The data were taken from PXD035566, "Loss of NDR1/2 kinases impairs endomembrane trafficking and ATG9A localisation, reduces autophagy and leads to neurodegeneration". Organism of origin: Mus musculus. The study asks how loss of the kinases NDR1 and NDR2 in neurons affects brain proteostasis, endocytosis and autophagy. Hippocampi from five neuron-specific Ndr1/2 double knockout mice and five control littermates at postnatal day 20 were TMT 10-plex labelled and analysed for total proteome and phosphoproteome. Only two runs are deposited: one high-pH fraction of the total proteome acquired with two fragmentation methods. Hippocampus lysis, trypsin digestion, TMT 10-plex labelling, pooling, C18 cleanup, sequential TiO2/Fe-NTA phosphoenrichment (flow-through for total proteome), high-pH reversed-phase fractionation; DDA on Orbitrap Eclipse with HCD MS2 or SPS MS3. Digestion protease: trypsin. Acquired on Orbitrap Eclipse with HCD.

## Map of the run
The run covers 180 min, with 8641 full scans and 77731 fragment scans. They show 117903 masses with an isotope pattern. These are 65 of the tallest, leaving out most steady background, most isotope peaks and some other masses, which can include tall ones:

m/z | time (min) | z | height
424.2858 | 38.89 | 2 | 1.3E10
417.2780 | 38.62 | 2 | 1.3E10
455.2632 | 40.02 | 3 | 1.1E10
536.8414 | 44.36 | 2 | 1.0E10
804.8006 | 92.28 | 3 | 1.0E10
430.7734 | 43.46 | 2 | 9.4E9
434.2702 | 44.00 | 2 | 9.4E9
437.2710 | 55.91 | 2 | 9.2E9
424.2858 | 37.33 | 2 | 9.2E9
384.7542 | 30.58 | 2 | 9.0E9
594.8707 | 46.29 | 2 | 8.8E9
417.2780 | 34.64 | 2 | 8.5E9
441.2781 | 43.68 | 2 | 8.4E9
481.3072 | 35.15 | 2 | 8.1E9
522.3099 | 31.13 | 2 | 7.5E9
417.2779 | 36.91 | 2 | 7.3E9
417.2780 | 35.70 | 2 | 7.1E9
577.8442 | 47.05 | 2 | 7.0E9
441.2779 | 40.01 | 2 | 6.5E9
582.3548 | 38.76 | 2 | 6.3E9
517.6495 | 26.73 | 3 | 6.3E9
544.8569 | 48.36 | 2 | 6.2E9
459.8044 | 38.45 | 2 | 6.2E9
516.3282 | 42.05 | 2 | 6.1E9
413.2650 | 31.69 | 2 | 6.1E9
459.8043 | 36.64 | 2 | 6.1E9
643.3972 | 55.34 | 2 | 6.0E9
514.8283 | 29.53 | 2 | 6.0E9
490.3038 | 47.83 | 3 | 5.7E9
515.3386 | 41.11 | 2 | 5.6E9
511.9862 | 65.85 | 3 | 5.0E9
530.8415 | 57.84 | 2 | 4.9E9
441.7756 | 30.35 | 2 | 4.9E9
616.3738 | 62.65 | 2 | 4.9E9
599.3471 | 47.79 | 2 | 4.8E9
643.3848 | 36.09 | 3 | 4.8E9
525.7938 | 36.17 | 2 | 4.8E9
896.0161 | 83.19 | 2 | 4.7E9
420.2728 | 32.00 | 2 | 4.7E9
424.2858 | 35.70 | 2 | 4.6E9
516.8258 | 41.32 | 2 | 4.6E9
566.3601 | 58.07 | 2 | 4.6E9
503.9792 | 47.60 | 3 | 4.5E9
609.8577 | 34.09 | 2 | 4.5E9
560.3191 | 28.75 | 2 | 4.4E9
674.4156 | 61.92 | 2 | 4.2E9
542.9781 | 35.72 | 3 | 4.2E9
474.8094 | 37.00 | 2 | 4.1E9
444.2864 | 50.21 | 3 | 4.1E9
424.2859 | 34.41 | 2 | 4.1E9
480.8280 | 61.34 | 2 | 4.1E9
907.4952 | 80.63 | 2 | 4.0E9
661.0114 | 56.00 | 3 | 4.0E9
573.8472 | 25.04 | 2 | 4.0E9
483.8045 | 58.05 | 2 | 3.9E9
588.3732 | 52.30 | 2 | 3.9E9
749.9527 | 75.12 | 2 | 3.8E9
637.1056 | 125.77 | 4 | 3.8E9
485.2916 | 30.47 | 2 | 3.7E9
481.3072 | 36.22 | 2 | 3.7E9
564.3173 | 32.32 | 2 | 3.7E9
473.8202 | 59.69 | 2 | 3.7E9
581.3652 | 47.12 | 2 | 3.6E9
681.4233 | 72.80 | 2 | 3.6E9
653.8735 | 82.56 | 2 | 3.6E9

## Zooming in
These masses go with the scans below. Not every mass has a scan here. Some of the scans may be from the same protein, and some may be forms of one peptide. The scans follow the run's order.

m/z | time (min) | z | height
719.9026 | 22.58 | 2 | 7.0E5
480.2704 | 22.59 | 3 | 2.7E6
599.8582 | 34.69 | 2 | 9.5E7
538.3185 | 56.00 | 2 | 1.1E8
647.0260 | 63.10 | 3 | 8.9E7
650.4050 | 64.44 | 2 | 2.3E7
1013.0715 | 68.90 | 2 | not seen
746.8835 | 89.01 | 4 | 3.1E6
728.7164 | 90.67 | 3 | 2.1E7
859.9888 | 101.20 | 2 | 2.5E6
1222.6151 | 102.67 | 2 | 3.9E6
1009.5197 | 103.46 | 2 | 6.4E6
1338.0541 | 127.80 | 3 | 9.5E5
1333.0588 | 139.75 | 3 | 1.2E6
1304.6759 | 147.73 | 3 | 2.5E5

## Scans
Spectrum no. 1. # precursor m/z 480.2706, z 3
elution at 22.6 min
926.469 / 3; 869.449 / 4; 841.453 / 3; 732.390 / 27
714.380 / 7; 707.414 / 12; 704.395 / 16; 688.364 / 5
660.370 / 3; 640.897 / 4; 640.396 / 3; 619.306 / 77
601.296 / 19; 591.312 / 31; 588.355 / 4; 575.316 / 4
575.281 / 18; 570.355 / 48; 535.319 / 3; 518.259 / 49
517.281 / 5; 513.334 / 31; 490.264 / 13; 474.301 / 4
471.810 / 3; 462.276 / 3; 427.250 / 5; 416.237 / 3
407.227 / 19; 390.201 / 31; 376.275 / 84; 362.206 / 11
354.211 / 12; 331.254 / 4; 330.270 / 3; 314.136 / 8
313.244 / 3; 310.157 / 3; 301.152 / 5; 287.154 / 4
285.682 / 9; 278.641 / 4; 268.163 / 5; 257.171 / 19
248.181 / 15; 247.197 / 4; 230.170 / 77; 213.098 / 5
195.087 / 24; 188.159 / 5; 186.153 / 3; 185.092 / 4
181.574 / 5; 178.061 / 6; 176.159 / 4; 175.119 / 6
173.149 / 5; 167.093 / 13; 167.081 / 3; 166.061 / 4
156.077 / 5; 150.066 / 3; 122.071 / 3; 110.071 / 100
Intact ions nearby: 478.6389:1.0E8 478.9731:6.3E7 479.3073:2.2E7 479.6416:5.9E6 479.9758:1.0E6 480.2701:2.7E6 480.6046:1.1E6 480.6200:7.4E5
Matched peaks:
- y1, 376.275
- y2, 513.334
- y2²⁺, 257.171
- y3, 570.355
- y3²⁺, 285.682
- y4, 707.414
- y4²⁺, 354.211
- b1, 390.201
- b2, 518.259
- b3, 619.306
- b4, 732.390
- b5, 869.449
- b6, 926.469
- b3-H2O, 601.296
- b4-H2O, 714.380
- a1, 362.206
- a2, 490.264
- a3, 591.312
- a4, 704.395
- a5, 841.453
- internal-HG-CO, 167.093
- internal-HG, 195.087
- immonium H, 110.071
- cleaved tag, 230.170
Potential peptides:
- [+229.1629]-C[+57.0215]QTIHGHK[+229.1629] - 99%
Source protein: WD repeat-containing protein 7 (Wdr7, Q920I9)

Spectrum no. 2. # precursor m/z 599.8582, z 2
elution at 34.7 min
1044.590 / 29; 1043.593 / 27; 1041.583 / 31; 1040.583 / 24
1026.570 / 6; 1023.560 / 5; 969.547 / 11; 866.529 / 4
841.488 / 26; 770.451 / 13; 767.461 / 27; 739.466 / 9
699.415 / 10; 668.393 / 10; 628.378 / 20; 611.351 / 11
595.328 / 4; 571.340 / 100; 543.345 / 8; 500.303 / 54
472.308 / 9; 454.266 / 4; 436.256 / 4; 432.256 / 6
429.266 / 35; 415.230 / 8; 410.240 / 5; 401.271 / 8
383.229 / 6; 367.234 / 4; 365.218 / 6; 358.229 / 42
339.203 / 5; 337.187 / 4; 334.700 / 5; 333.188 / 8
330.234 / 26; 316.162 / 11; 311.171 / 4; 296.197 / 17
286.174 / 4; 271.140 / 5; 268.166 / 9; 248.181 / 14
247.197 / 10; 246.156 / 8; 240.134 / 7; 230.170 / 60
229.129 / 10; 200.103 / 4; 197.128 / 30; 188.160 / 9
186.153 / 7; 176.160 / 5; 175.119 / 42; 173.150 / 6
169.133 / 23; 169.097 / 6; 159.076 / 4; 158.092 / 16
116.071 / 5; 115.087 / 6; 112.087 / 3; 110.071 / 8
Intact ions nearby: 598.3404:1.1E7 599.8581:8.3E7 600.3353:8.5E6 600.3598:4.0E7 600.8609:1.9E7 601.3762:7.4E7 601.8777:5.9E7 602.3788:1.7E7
Matched peaks:
- y1, 175.119
- y2, 246.156
- y3, 333.188
- y4, 432.256
- y6, 628.378
- y7, 699.415
- y8, 770.451
- y9, 841.488
- b1, 358.229
- b2, 429.266
- b3, 500.303
- b4, 571.340
- b5, 668.393
- b6, 767.461
- b7, 866.529
- y1-NH3, 158.092
- y2-NH3, 229.129
- y3-NH3, 316.162
- y4-NH3, 415.230
- y6-NH3, 611.351
- a1, 330.234
- a2, 401.271
- a3, 472.308
- a4, 543.345
- a6, 739.466
- internal-SA, 159.076
- internal-AP, 169.097
- internal-PV-CO, 169.133
- internal-PV, 197.128
- internal-AAP, 240.134
- internal-APV, 268.166
- internal-VVS, 286.174
- internal-PVV, 296.197
- internal-AAAP, 311.171
- internal-AAPV, 339.203
- internal-APVV, 367.234
- internal-PVVS, 383.229
- internal-PVVSA, 454.266
- immonium R-NH3, 112.087
- cleaved tag, 230.170
Potential peptides:
- [+229.1629]-QAAAPVVSAR - 99%
Source protein: WD repeat-containing protein 7 (Wdr7, Q920I9)

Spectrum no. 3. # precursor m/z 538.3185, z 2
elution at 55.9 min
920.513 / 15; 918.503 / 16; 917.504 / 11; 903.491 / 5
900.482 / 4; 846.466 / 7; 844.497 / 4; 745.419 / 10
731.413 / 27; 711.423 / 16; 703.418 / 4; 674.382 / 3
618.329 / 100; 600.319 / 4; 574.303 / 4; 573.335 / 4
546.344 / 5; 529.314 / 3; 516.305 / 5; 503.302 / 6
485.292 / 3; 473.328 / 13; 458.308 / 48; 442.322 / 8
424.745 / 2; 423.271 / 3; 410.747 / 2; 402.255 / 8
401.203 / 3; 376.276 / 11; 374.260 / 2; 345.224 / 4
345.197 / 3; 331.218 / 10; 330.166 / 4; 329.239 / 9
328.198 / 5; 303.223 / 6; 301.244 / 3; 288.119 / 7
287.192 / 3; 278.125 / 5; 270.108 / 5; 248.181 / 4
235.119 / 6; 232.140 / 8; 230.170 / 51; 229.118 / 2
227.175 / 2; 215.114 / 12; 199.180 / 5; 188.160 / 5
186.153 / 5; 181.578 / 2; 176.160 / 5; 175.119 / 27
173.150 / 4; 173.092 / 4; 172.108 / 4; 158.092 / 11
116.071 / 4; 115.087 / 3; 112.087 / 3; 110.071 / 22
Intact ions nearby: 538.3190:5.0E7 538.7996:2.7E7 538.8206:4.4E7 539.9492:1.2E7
Matched peaks:
- y1, 175.119
- y2, 232.140
- y3, 345.224
- y4, 458.308
- y5, 573.335
- y6, 674.382
- y7, 745.419
- b1, 331.218
- b2, 402.255
- b3, 503.302
- b4, 618.329
- b5, 731.413
- b6, 844.497
- y1-NH3, 158.092
- y2-NH3, 215.114
- y3-NH3, 328.198
- b3-H2O, 485.292
- b4-H2O, 600.319
- a1, 303.223
- a2, 374.260
- a5, 703.418
- parent-H2O²⁺, 529.314
- internal-AT, 173.092
- internal-LI-CO, 199.180
- internal-LI, 227.175
- internal-DL, 229.118
- internal-ATD-H2O, 270.108
- internal-ATD, 288.119
- internal-TDL, 330.166
- internal-ATDL, 401.203
- immonium R-NH3, 112.087
- cleaved tag, 230.170
Potential peptides:
- [+229.1629]-TATDLIGR - 99%
Source protein: WD repeat-containing protein 7 (Wdr7, Q920I9)

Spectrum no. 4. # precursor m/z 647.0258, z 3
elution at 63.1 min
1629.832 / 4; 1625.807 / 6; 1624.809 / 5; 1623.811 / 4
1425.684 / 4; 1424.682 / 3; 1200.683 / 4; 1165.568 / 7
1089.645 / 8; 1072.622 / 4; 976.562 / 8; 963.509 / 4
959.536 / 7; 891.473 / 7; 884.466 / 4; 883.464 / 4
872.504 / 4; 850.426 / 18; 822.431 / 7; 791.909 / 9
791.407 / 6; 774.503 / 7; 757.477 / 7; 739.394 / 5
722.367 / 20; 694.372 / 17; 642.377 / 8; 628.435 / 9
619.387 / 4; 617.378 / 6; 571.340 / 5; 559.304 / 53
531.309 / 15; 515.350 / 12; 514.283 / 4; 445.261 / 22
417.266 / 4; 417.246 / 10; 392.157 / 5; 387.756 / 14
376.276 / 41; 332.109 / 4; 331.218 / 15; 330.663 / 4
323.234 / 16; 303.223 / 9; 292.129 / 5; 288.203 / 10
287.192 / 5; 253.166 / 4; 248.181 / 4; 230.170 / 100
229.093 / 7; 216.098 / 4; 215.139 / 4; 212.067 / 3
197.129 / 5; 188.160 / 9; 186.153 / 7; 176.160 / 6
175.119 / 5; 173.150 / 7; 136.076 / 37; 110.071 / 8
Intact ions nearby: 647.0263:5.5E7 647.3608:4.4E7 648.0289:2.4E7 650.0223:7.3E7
Matched peaks:
- y1, 376.276
- y3²⁺, 323.234
- y4, 774.503
- y4²⁺, 387.756
- y6, 976.562
- y7, 1089.645
- b1, 331.218
- b2, 445.261
- b3, 559.304
- b4, 722.367
- b5, 850.426
- b6, 963.509
- b8, 1165.568
- y2-NH3, 515.350
- y3-NH3, 628.435
- y4-NH3, 757.477
- y5-NH3, 872.504
- y6-NH3, 959.536
- y7-NH3, 1072.622
- y8-NH3, 1200.683
- y10-NH3²⁺, 739.394
- a1, 303.223
- a2, 417.266
- a3, 531.309
- a4, 694.372
- a5, 822.431
- internal-NN, 229.093
- internal-YQ, 292.129
- internal-SDE, 332.109
- internal-NNY, 392.157
- immonium Y, 136.076
- cleaved tag, 230.170
Potential peptides:
- [+229.1629]-TNNYQLSDELRK[+229.1629] - 99%
Source protein: GRIP1-associated protein 1 (Gripap1, Q8VD04)

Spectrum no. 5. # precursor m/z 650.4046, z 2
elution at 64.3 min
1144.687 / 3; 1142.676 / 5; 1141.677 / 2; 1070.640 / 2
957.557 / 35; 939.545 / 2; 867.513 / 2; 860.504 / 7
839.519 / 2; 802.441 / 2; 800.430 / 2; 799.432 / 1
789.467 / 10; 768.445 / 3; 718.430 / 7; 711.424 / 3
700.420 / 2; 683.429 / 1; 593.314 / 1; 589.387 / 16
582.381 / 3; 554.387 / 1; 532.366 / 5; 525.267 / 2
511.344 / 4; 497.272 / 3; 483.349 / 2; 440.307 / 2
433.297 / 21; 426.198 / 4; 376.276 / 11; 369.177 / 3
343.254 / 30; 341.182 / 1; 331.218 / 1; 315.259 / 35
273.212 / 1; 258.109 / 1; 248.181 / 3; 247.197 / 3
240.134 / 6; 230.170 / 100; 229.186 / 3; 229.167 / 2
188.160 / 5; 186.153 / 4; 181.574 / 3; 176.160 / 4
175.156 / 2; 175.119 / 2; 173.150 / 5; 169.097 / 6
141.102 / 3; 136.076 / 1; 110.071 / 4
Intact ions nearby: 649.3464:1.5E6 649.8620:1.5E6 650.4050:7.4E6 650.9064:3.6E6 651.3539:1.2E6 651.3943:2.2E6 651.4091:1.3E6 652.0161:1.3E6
Matched peaks:
- y1, 376.276
- y2, 433.297
- y3, 532.366
- y4, 589.387
- y5, 718.430
- y6, 789.467
- y7, 860.504
- y8, 957.557
- b1, 343.254
- b2, 440.307
- b3, 511.344
- b4, 582.381
- b5, 711.424
- b6, 768.445
- b7, 867.513
- y5-H2O, 700.420
- y8-H2O, 939.545
- a1, 315.259
- a3, 483.349
- a4, 554.387
- a5, 683.429
- a7, 839.519
- internal-PA-CO, 141.102
- internal-PA, 169.097
- internal-PAA, 240.134
- internal-AEG, 258.109
- internal-PAAE, 369.177
- internal-PAAEG, 426.198
- internal-PAAEGV, 525.267
- cleaved tag, 230.170
Potential peptides:
- [+229.1629]-LPAAEGVGK[+229.1629] - 99%
Source protein: WD repeat-containing protein 7 (Wdr7, Q920I9)

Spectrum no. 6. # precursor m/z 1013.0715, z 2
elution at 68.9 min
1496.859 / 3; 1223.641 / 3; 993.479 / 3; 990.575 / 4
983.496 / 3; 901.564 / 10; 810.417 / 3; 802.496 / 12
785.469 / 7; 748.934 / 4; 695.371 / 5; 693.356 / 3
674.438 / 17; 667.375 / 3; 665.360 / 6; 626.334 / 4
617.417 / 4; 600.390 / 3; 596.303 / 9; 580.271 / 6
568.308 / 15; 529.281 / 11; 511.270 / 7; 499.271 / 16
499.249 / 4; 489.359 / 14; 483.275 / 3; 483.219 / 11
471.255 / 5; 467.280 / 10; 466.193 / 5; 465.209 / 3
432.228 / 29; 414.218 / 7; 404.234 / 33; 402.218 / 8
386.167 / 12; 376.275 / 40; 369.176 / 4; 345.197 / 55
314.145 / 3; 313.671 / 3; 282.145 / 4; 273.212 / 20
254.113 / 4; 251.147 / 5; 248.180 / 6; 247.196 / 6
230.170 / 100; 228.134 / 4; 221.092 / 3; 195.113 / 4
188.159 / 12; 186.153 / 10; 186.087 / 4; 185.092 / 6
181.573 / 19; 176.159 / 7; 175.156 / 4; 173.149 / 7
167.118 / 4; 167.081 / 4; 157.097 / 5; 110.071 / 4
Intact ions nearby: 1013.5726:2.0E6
Matched peaks:
- y1, 376.275
- y2, 489.359
- y3, 617.417
- y4, 674.438
- y5, 802.496
- y6, 901.564
- y12, 1496.859
- y12²⁺, 748.934
- b1, 345.197
- b2, 432.228
- b3, 529.281
- b4, 626.334
- b6, 810.417
- b10, 1223.641
- y3-NH3, 600.390
- y5-NH3, 785.469
- b2-H2O, 414.218
- b3-H2O, 511.270
- b8-H2O, 993.479
- a2, 404.234
- internal-SP-CO, 157.097
- internal-SP-H2O, 167.081
- internal-PP-CO, 167.118
- internal-SP, 185.092
- internal-QG, 186.087
- internal-PP, 195.113
- internal-NI, 228.134
- internal-SPP, 282.145
- internal-QGQ, 314.145
- internal-PPSS, 369.176
- internal-PSSN, 386.167
- internal-PPSSN, 483.219
- internal-PSSNI, 499.249
- internal-PPPSSN, 580.271
- internal-PPSSNI, 596.303
- cleaved tag, 230.170
Potential peptides:
- [+229.1629]-DSPPPSSNIVQGQIK[+229.1629] - 99%
Source protein: WD repeat-containing protein 7 (Wdr7, Q920I9)

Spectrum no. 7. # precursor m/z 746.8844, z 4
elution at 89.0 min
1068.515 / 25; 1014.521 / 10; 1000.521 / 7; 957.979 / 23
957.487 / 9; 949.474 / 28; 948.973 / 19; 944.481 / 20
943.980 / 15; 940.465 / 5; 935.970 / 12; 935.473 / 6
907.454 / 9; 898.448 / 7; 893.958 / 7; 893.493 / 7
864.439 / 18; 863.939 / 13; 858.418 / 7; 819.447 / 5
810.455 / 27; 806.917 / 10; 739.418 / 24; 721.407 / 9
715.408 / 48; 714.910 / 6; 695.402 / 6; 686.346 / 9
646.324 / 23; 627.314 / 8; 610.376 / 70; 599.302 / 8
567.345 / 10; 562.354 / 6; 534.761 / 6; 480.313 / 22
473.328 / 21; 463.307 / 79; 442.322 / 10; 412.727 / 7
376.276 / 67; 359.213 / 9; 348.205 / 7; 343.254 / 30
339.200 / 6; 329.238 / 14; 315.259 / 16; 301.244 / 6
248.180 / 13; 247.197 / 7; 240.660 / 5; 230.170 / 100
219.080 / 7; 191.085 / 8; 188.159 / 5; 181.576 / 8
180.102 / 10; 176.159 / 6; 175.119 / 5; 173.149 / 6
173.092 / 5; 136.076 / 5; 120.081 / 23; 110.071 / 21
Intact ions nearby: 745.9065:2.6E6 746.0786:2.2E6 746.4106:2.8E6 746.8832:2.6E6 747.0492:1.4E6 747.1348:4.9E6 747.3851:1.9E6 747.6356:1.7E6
Matched peaks:
- y1, 376.276
- y2, 463.307
- y3, 610.376
- y4, 739.418
- y5, 810.455
- y6, 957.487
- b1, 343.254
- b2, 480.313
- b2²⁺, 240.660
- b3, 567.345
- b4, 695.402
- b4²⁺, 348.205
- b5²⁺, 412.727
- b7, 1068.515
- b7²⁺, 534.761
- b9²⁺, 686.346
- b11²⁺, 806.917
- b12²⁺, 863.939
- b13²⁺, 907.454
- b14²⁺, 957.979
- b15²⁺, 1014.521
- y4-H2O, 721.407
- y6-CH4SO, 893.493
- y6-NH3, 940.465
- b4-H2O²⁺, 339.200
- b6-H2O, 935.473
- b13-H2O²⁺, 898.448
- b14-H2O²⁺, 948.973
- b14-NH3²⁺, 949.474
- a1, 315.259
- internal-M[+15.9949]A-CO, 191.085
- internal-M[+15.9949]A, 219.080
- immonium H, 110.071
- immonium F, 120.081
- cleaved tag, 230.170
- b12²⁺ iso1, 864.439
Potential peptides:
- [+229.1629]-LHSQEEDFRLQNSTLM[+15.9949]AEFSK[+229.1629] - 99%
Source protein: GRIP1-associated protein 1 (Gripap1, Q8VD04)

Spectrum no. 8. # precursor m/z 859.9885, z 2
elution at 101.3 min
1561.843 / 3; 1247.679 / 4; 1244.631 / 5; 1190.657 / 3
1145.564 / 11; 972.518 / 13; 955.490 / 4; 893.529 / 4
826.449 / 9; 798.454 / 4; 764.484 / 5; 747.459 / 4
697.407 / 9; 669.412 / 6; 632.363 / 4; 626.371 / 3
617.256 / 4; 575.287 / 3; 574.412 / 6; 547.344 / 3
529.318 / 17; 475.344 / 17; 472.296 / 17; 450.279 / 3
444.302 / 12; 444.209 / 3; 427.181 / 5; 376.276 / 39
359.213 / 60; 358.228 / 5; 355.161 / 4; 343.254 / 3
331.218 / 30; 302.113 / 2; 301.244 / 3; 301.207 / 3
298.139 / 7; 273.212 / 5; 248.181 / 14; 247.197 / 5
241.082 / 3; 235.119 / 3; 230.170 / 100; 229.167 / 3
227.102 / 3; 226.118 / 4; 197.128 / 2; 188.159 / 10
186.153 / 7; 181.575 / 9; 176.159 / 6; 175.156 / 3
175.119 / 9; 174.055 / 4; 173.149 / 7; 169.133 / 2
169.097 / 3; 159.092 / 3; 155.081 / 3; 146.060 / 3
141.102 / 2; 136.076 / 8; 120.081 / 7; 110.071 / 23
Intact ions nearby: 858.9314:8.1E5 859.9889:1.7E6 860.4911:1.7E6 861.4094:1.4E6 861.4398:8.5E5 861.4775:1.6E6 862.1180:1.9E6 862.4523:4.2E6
Matched peaks: nothing assigned
Potential peptides: not identified

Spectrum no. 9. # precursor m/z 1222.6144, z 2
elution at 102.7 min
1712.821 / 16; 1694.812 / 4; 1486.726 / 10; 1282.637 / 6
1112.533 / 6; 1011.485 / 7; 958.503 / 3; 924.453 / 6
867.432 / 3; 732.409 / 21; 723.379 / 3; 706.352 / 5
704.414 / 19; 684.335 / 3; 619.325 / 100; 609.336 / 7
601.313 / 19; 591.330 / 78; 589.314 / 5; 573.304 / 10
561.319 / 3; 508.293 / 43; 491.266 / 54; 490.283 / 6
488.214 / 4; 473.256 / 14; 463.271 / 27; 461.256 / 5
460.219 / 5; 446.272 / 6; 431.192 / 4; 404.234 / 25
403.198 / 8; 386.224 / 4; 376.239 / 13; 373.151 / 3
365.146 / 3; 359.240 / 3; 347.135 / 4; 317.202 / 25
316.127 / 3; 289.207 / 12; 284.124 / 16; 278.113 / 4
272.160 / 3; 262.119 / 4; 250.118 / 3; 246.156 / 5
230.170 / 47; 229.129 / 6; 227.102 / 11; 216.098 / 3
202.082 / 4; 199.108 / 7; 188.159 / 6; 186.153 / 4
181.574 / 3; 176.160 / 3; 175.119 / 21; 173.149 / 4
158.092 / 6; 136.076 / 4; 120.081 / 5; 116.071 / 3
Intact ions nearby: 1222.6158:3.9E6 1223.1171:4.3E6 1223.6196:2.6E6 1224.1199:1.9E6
Matched peaks:
- y1, 175.119
- y2, 246.156
- y3, 359.240
- y4, 446.272
- y5, 609.336
- y6, 723.379
- y8, 867.432
- y9, 924.453
- y10, 1011.485
- y11, 1112.533
- y13, 1282.637
- y15, 1486.726
- y17, 1712.821
- b1, 317.202
- b2, 404.234
- b3, 491.266
- b4, 619.325
- b5, 732.409
- b7, 958.503
- y1-NH3, 158.092
- y2-NH3, 229.129
- y5-H2O, 591.330
- y6-NH3, 706.352
- y17-H2O, 1694.812
- b2-H2O, 386.224
- b3-H2O, 473.256
- b4-H2O, 601.313
- a1, 289.207
- a2, 376.239
- a3, 463.271
- a5, 704.414
- internal-PE-CO, 199.108
- internal-SN, 202.082
- internal-SQ, 216.098
- internal-PE, 227.102
- internal-NY-CO, 250.118
- internal-GFG, 262.119
- internal-GLT, 272.160
- internal-NY, 278.113
- internal-PEG, 284.124
- internal-GGSN, 316.127
- internal-SNY-H2O, 347.135
- internal-SNY, 365.146
- internal-PEGF, 431.192
- internal-PEGFG, 488.214
- immonium F, 120.081
- immonium Y, 136.076
- cleaved tag, 230.170
Potential peptides:
- [+229.1629]-SSSQIPEGFGLTSGGSNYSLAR - 99%
Source protein: WD repeat-containing protein 7 (Wdr7, Q920I9)

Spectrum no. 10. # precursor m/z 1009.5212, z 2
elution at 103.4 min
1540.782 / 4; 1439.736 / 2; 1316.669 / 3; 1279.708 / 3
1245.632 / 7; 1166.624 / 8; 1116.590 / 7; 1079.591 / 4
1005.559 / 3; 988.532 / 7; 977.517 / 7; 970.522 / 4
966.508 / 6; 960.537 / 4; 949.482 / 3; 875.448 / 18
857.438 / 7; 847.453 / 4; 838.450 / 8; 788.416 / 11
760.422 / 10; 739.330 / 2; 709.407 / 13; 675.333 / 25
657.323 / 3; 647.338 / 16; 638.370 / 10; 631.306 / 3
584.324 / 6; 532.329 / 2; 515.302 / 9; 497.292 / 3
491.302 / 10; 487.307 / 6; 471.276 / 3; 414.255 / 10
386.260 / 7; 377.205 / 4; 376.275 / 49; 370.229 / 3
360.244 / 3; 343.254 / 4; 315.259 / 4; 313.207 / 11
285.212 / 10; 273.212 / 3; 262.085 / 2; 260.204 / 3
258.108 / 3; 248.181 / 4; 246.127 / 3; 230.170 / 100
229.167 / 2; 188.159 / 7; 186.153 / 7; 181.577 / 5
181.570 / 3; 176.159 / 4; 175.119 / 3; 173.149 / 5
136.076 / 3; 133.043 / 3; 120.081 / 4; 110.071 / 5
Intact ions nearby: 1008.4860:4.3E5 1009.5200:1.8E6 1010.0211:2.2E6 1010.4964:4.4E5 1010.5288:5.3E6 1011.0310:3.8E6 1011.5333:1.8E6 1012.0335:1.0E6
Matched peaks:
- y1, 376.275
- y2, 491.302
- y3, 638.370
- y4, 709.407
- y5, 838.450
- y6, 966.508
- y7, 1079.591
- y8, 1166.624
- y9, 1279.708
- y10, 1439.736
- y11, 1540.782
- b1, 377.205
- b4, 739.330
- y6-NH3, 949.482
- b2-CH4SO, 414.255
- b3-CH4SO, 515.302
- b4-CH4SO, 675.333
- b5-CH4SO, 788.416
- b6-CH4SO, 875.448
- b7-CH4SO, 988.532
- b8-CH4SO, 1116.590
- b9-CH4SO, 1245.632
- b10-CH4SO, 1316.669
- parent-CH4SO²⁺, 977.517
- immonium F, 120.081
- immonium C(cam), 133.043
- cleaved tag, 230.170
Potential peptides:
- [+229.1629]-M[+15.9949]TTC[+57.0215]ISLQEAFDK[+229.1629] - 99%
Source protein: WD repeat-containing protein 7 (Wdr7, Q920I9)

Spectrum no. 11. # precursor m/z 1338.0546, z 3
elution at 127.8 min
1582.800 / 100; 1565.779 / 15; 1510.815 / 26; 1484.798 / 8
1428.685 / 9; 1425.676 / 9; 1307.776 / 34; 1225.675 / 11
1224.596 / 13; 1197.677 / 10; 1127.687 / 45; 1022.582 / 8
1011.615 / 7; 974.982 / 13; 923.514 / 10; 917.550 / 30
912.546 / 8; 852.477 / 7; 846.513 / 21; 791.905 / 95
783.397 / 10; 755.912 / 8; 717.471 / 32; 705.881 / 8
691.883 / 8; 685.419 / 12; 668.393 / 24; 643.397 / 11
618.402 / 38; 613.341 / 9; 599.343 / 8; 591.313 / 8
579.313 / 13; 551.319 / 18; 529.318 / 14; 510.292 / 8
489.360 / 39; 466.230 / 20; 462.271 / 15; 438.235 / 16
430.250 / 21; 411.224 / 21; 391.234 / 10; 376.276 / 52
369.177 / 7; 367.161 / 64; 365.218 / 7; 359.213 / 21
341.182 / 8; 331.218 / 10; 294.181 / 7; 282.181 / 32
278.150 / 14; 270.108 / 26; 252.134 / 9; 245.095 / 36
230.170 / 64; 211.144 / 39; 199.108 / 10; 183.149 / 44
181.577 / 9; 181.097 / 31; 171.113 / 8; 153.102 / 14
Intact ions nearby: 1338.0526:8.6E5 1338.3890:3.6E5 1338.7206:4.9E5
Matched peaks:
- y1, 376.276
- y2, 489.360
- y3, 618.402
- y4, 717.471
- y5, 846.513
- y6, 917.550
- y8, 1127.687
- b1, 359.213
- b2, 430.250
- b3, 529.318
- b4, 685.419
- b10, 1225.675
- b10²⁺, 613.341
- b12²⁺, 705.881
- b14, 1582.800
- b14²⁺, 791.905
- b18²⁺, 974.982
- y10-CH4SO, 1307.776
- b4-NH3, 668.393
- b6-NH3, 852.477
- b7-NH3, 923.514
- b8-NH3, 1022.582
- b14-NH3, 1565.779
- b14-NH3²⁺, 783.397
- a1, 331.218
- a10, 1197.677
- internal-AV, 171.113
- internal-PT-H2O, 181.097
- internal-LP-CO, 183.149
- internal-PT, 199.108
- internal-LP, 211.144
- internal-PM[+15.9949], 245.095
- internal-PPG, 252.134
- internal-GDP, 270.108
- internal-PLA, 282.181
- internal-GDPP, 367.161
- internal-PGDV, 369.177
- internal-PLAE, 411.224
- internal-PPGDV, 466.230
- internal-PLAEV, 510.292
- internal-PPGDVL, 579.313
- cleaved tag, 230.170
Potential peptides:
- [+229.1629]-EAVRPSAVGEGQGDPPGDVLPTPLAPM[+15.9949]PLAEVELK[+229.1629] at M+1 - 80%
Source protein: GRIP1-associated protein 1 (Gripap1, Q8VD04), if the peptide is right

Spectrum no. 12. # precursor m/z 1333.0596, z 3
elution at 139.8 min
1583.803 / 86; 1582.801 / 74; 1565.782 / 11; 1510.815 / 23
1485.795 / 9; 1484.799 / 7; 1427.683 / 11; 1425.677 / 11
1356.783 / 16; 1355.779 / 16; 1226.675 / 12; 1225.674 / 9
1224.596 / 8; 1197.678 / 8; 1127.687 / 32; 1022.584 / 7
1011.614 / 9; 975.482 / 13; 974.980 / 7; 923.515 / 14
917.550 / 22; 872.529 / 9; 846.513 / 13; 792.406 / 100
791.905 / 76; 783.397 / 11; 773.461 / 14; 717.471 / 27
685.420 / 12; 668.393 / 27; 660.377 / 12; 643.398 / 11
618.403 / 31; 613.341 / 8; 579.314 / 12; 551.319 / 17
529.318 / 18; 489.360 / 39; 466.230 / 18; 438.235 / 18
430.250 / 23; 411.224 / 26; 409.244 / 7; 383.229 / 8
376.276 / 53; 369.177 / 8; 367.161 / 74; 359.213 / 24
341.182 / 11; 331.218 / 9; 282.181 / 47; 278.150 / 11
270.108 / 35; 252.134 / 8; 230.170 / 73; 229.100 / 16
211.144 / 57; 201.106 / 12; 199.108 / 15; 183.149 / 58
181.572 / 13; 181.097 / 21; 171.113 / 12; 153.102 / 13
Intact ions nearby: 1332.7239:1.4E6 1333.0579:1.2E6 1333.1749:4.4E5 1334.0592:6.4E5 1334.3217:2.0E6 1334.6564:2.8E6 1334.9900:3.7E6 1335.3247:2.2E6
Matched peaks:
- y1, 376.276
- y2, 489.360
- y3, 618.403
- y4, 717.471
- y5, 846.513
- y6, 917.550
- y8, 1127.687
- y10, 1355.779
- b1, 359.213
- b2, 430.250
- b3, 529.318
- b4, 685.420
- b10, 1225.674
- b10²⁺, 613.341
- b14, 1582.801
- b14²⁺, 791.905
- b18²⁺, 974.980
- b4-NH3, 668.393
- b5-NH3²⁺, 383.229
- b7-NH3, 923.515
- b8-NH3, 1022.584
- b14-NH3, 1565.782
- b14-NH3²⁺, 783.397
- a1, 331.218
- a10, 1197.678
- internal-PPG, 252.134
- internal-GDP, 270.108
- internal-PLA, 282.181
- internal-GDPP, 367.161
- internal-PGDV, 369.177
- internal-LPTP, 409.244
- internal-PLAE, 411.224
- internal-PPGDV, 466.230
- internal-PPGDVL, 579.314
- cleaved tag, 230.170
- b14²⁺ iso1, 792.406
- b18²⁺ iso1, 975.482
- b10 iso1, 1226.675
- y10 iso1, 1356.783
- b14 iso1, 1583.803
Potential peptides:
- [+229.1629]-EAVRPSAVGEGQGDPPGDVLPTPLAPMPLAEVELK[+229.1629] at M+2 - 90%
Source protein: GRIP1-associated protein 1 (Gripap1, Q8VD04)

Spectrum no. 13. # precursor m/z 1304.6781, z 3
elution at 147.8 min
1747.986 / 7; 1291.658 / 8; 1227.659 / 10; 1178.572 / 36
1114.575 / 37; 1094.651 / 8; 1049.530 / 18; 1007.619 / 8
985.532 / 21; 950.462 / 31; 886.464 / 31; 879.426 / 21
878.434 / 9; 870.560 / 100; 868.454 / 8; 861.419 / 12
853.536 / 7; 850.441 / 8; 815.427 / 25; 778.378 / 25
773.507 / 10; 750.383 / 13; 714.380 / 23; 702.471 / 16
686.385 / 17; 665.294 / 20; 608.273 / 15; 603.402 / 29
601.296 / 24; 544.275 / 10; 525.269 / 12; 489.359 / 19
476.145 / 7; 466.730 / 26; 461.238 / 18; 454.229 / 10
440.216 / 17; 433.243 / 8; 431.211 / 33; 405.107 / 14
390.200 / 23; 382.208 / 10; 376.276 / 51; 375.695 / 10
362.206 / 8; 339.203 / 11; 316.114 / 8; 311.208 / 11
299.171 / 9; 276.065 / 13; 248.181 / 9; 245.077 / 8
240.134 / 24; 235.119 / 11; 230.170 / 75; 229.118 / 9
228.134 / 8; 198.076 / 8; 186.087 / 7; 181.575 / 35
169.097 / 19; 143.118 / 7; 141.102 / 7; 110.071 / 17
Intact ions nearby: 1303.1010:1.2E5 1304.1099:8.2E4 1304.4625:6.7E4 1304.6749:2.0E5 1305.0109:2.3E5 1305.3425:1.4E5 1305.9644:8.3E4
Matched peaks:
- y1, 376.276
- y2, 489.359
- y3, 603.402
- y4, 702.471
- y5, 773.507
- y6, 870.560
- y7, 1007.619
- y8, 1094.651
- y15, 1747.986
- b1, 390.200
- b2, 461.238
- b3, 608.273
- b4, 665.294
- b5, 778.378
- b6, 879.426
- b7, 950.462
- b8, 1049.530
- b9, 1178.572
- b10, 1291.658
- y6-NH3, 853.536
- b3-CH4SO, 544.275
- b4-CH4SO, 601.296
- b5-CH4SO, 714.380
- b6-CH4SO, 815.427
- b6-H2O, 861.419
- b7-CH4SO, 886.464
- b8-CH4SO, 985.532
- b9-CH4SO, 1114.575
- b10-CH4SO, 1227.659
- a1, 362.206
- a2, 433.243
- a5, 750.383
- internal-PA-CO, 141.102
- internal-PA, 169.097
- internal-NA, 186.087
- internal-LN, 228.134
- internal-VE, 229.118
- internal-HP, 235.119
- internal-PAA, 240.134
- internal-DE, 245.077
- internal-C[+57.0215]D, 276.065
- internal-LNA, 299.171
- internal-DEA, 316.114
- internal-AVPA, 339.203
- internal-PAVN, 382.208
- internal-C[+57.0215]DE, 405.107
- internal-PAAVD, 454.229
- internal-AC[+57.0215]DE, 476.145
- immonium H, 110.071
- cleaved tag, 230.170
Potential peptides:
- [+229.1629]-C[+57.0215]AM[+15.9949]GITAVEILNAC[+57.0215]DEAVPAAVDSLSHPAVNLK[+229.1629] at M+1 - 98%
Source protein: WD repeat-containing protein 7 (Wdr7, Q920I9)

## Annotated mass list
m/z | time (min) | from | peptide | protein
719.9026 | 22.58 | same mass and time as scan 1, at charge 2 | [+229.1629]-C[+57.0215]QTIHGHK[+229.1629] | Wdr7
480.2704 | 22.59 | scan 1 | [+229.1629]-C[+57.0215]QTIHGHK[+229.1629] | Wdr7
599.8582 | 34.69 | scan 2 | [+229.1629]-QAAAPVVSAR | Wdr7
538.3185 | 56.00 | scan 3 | [+229.1629]-TATDLIGR | Wdr7
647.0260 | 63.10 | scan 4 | [+229.1629]-TNNYQLSDELRK[+229.1629] | Gripap1
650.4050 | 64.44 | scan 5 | [+229.1629]-LPAAEGVGK[+229.1629] | Wdr7
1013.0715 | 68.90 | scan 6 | [+229.1629]-DSPPPSSNIVQGQIK[+229.1629] | Wdr7
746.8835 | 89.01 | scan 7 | [+229.1629]-LHSQEEDFRLQNSTLM[+15.9949]AEFSK[+229.1629] | Gripap1
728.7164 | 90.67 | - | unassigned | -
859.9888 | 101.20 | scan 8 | unassigned | -
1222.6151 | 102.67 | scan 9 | [+229.1629]-SSSQIPEGFGLTSGGSNYSLAR | Wdr7
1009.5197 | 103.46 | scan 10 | [+229.1629]-M[+15.9949]TTC[+57.0215]ISLQEAFDK[+229.1629] | Wdr7
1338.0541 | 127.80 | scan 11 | [+229.1629]-EAVRPSAVGEGQGDPPGDVLPTPLAPM[+15.9949]PLAEVELK[+229.1629] at M+1 (uncertain) | Gripap1, if the peptide is right
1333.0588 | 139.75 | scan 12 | [+229.1629]-EAVRPSAVGEGQGDPPGDVLPTPLAPMPLAEVELK[+229.1629] at M+2 | Gripap1
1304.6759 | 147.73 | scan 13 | [+229.1629]-C[+57.0215]AM[+15.9949]GITAVEILNAC[+57.0215]DEAVPAAVDSLSHPAVNLK[+229.1629] at M+1 | Wdr7

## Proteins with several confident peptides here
- Scans 1, 2, 3, 5, 6, 9, 10 and 13: 8 peptides of WD repeat-containing protein 7 (Wdr7, Q920I9). These scans cover residues 373-385, 597-629, 869-877, 934-958, 1151-1172, 1199-1206 and 1386-1393 of its 1489 residues.
- Scans 4, 7 and 12: 3 peptides of GRIP1-associated protein 1 (Gripap1, Q8VD04). These scans cover residues 22-33, 82-102 and 157-191 of its 806 residues. Scan 11 may belong here too.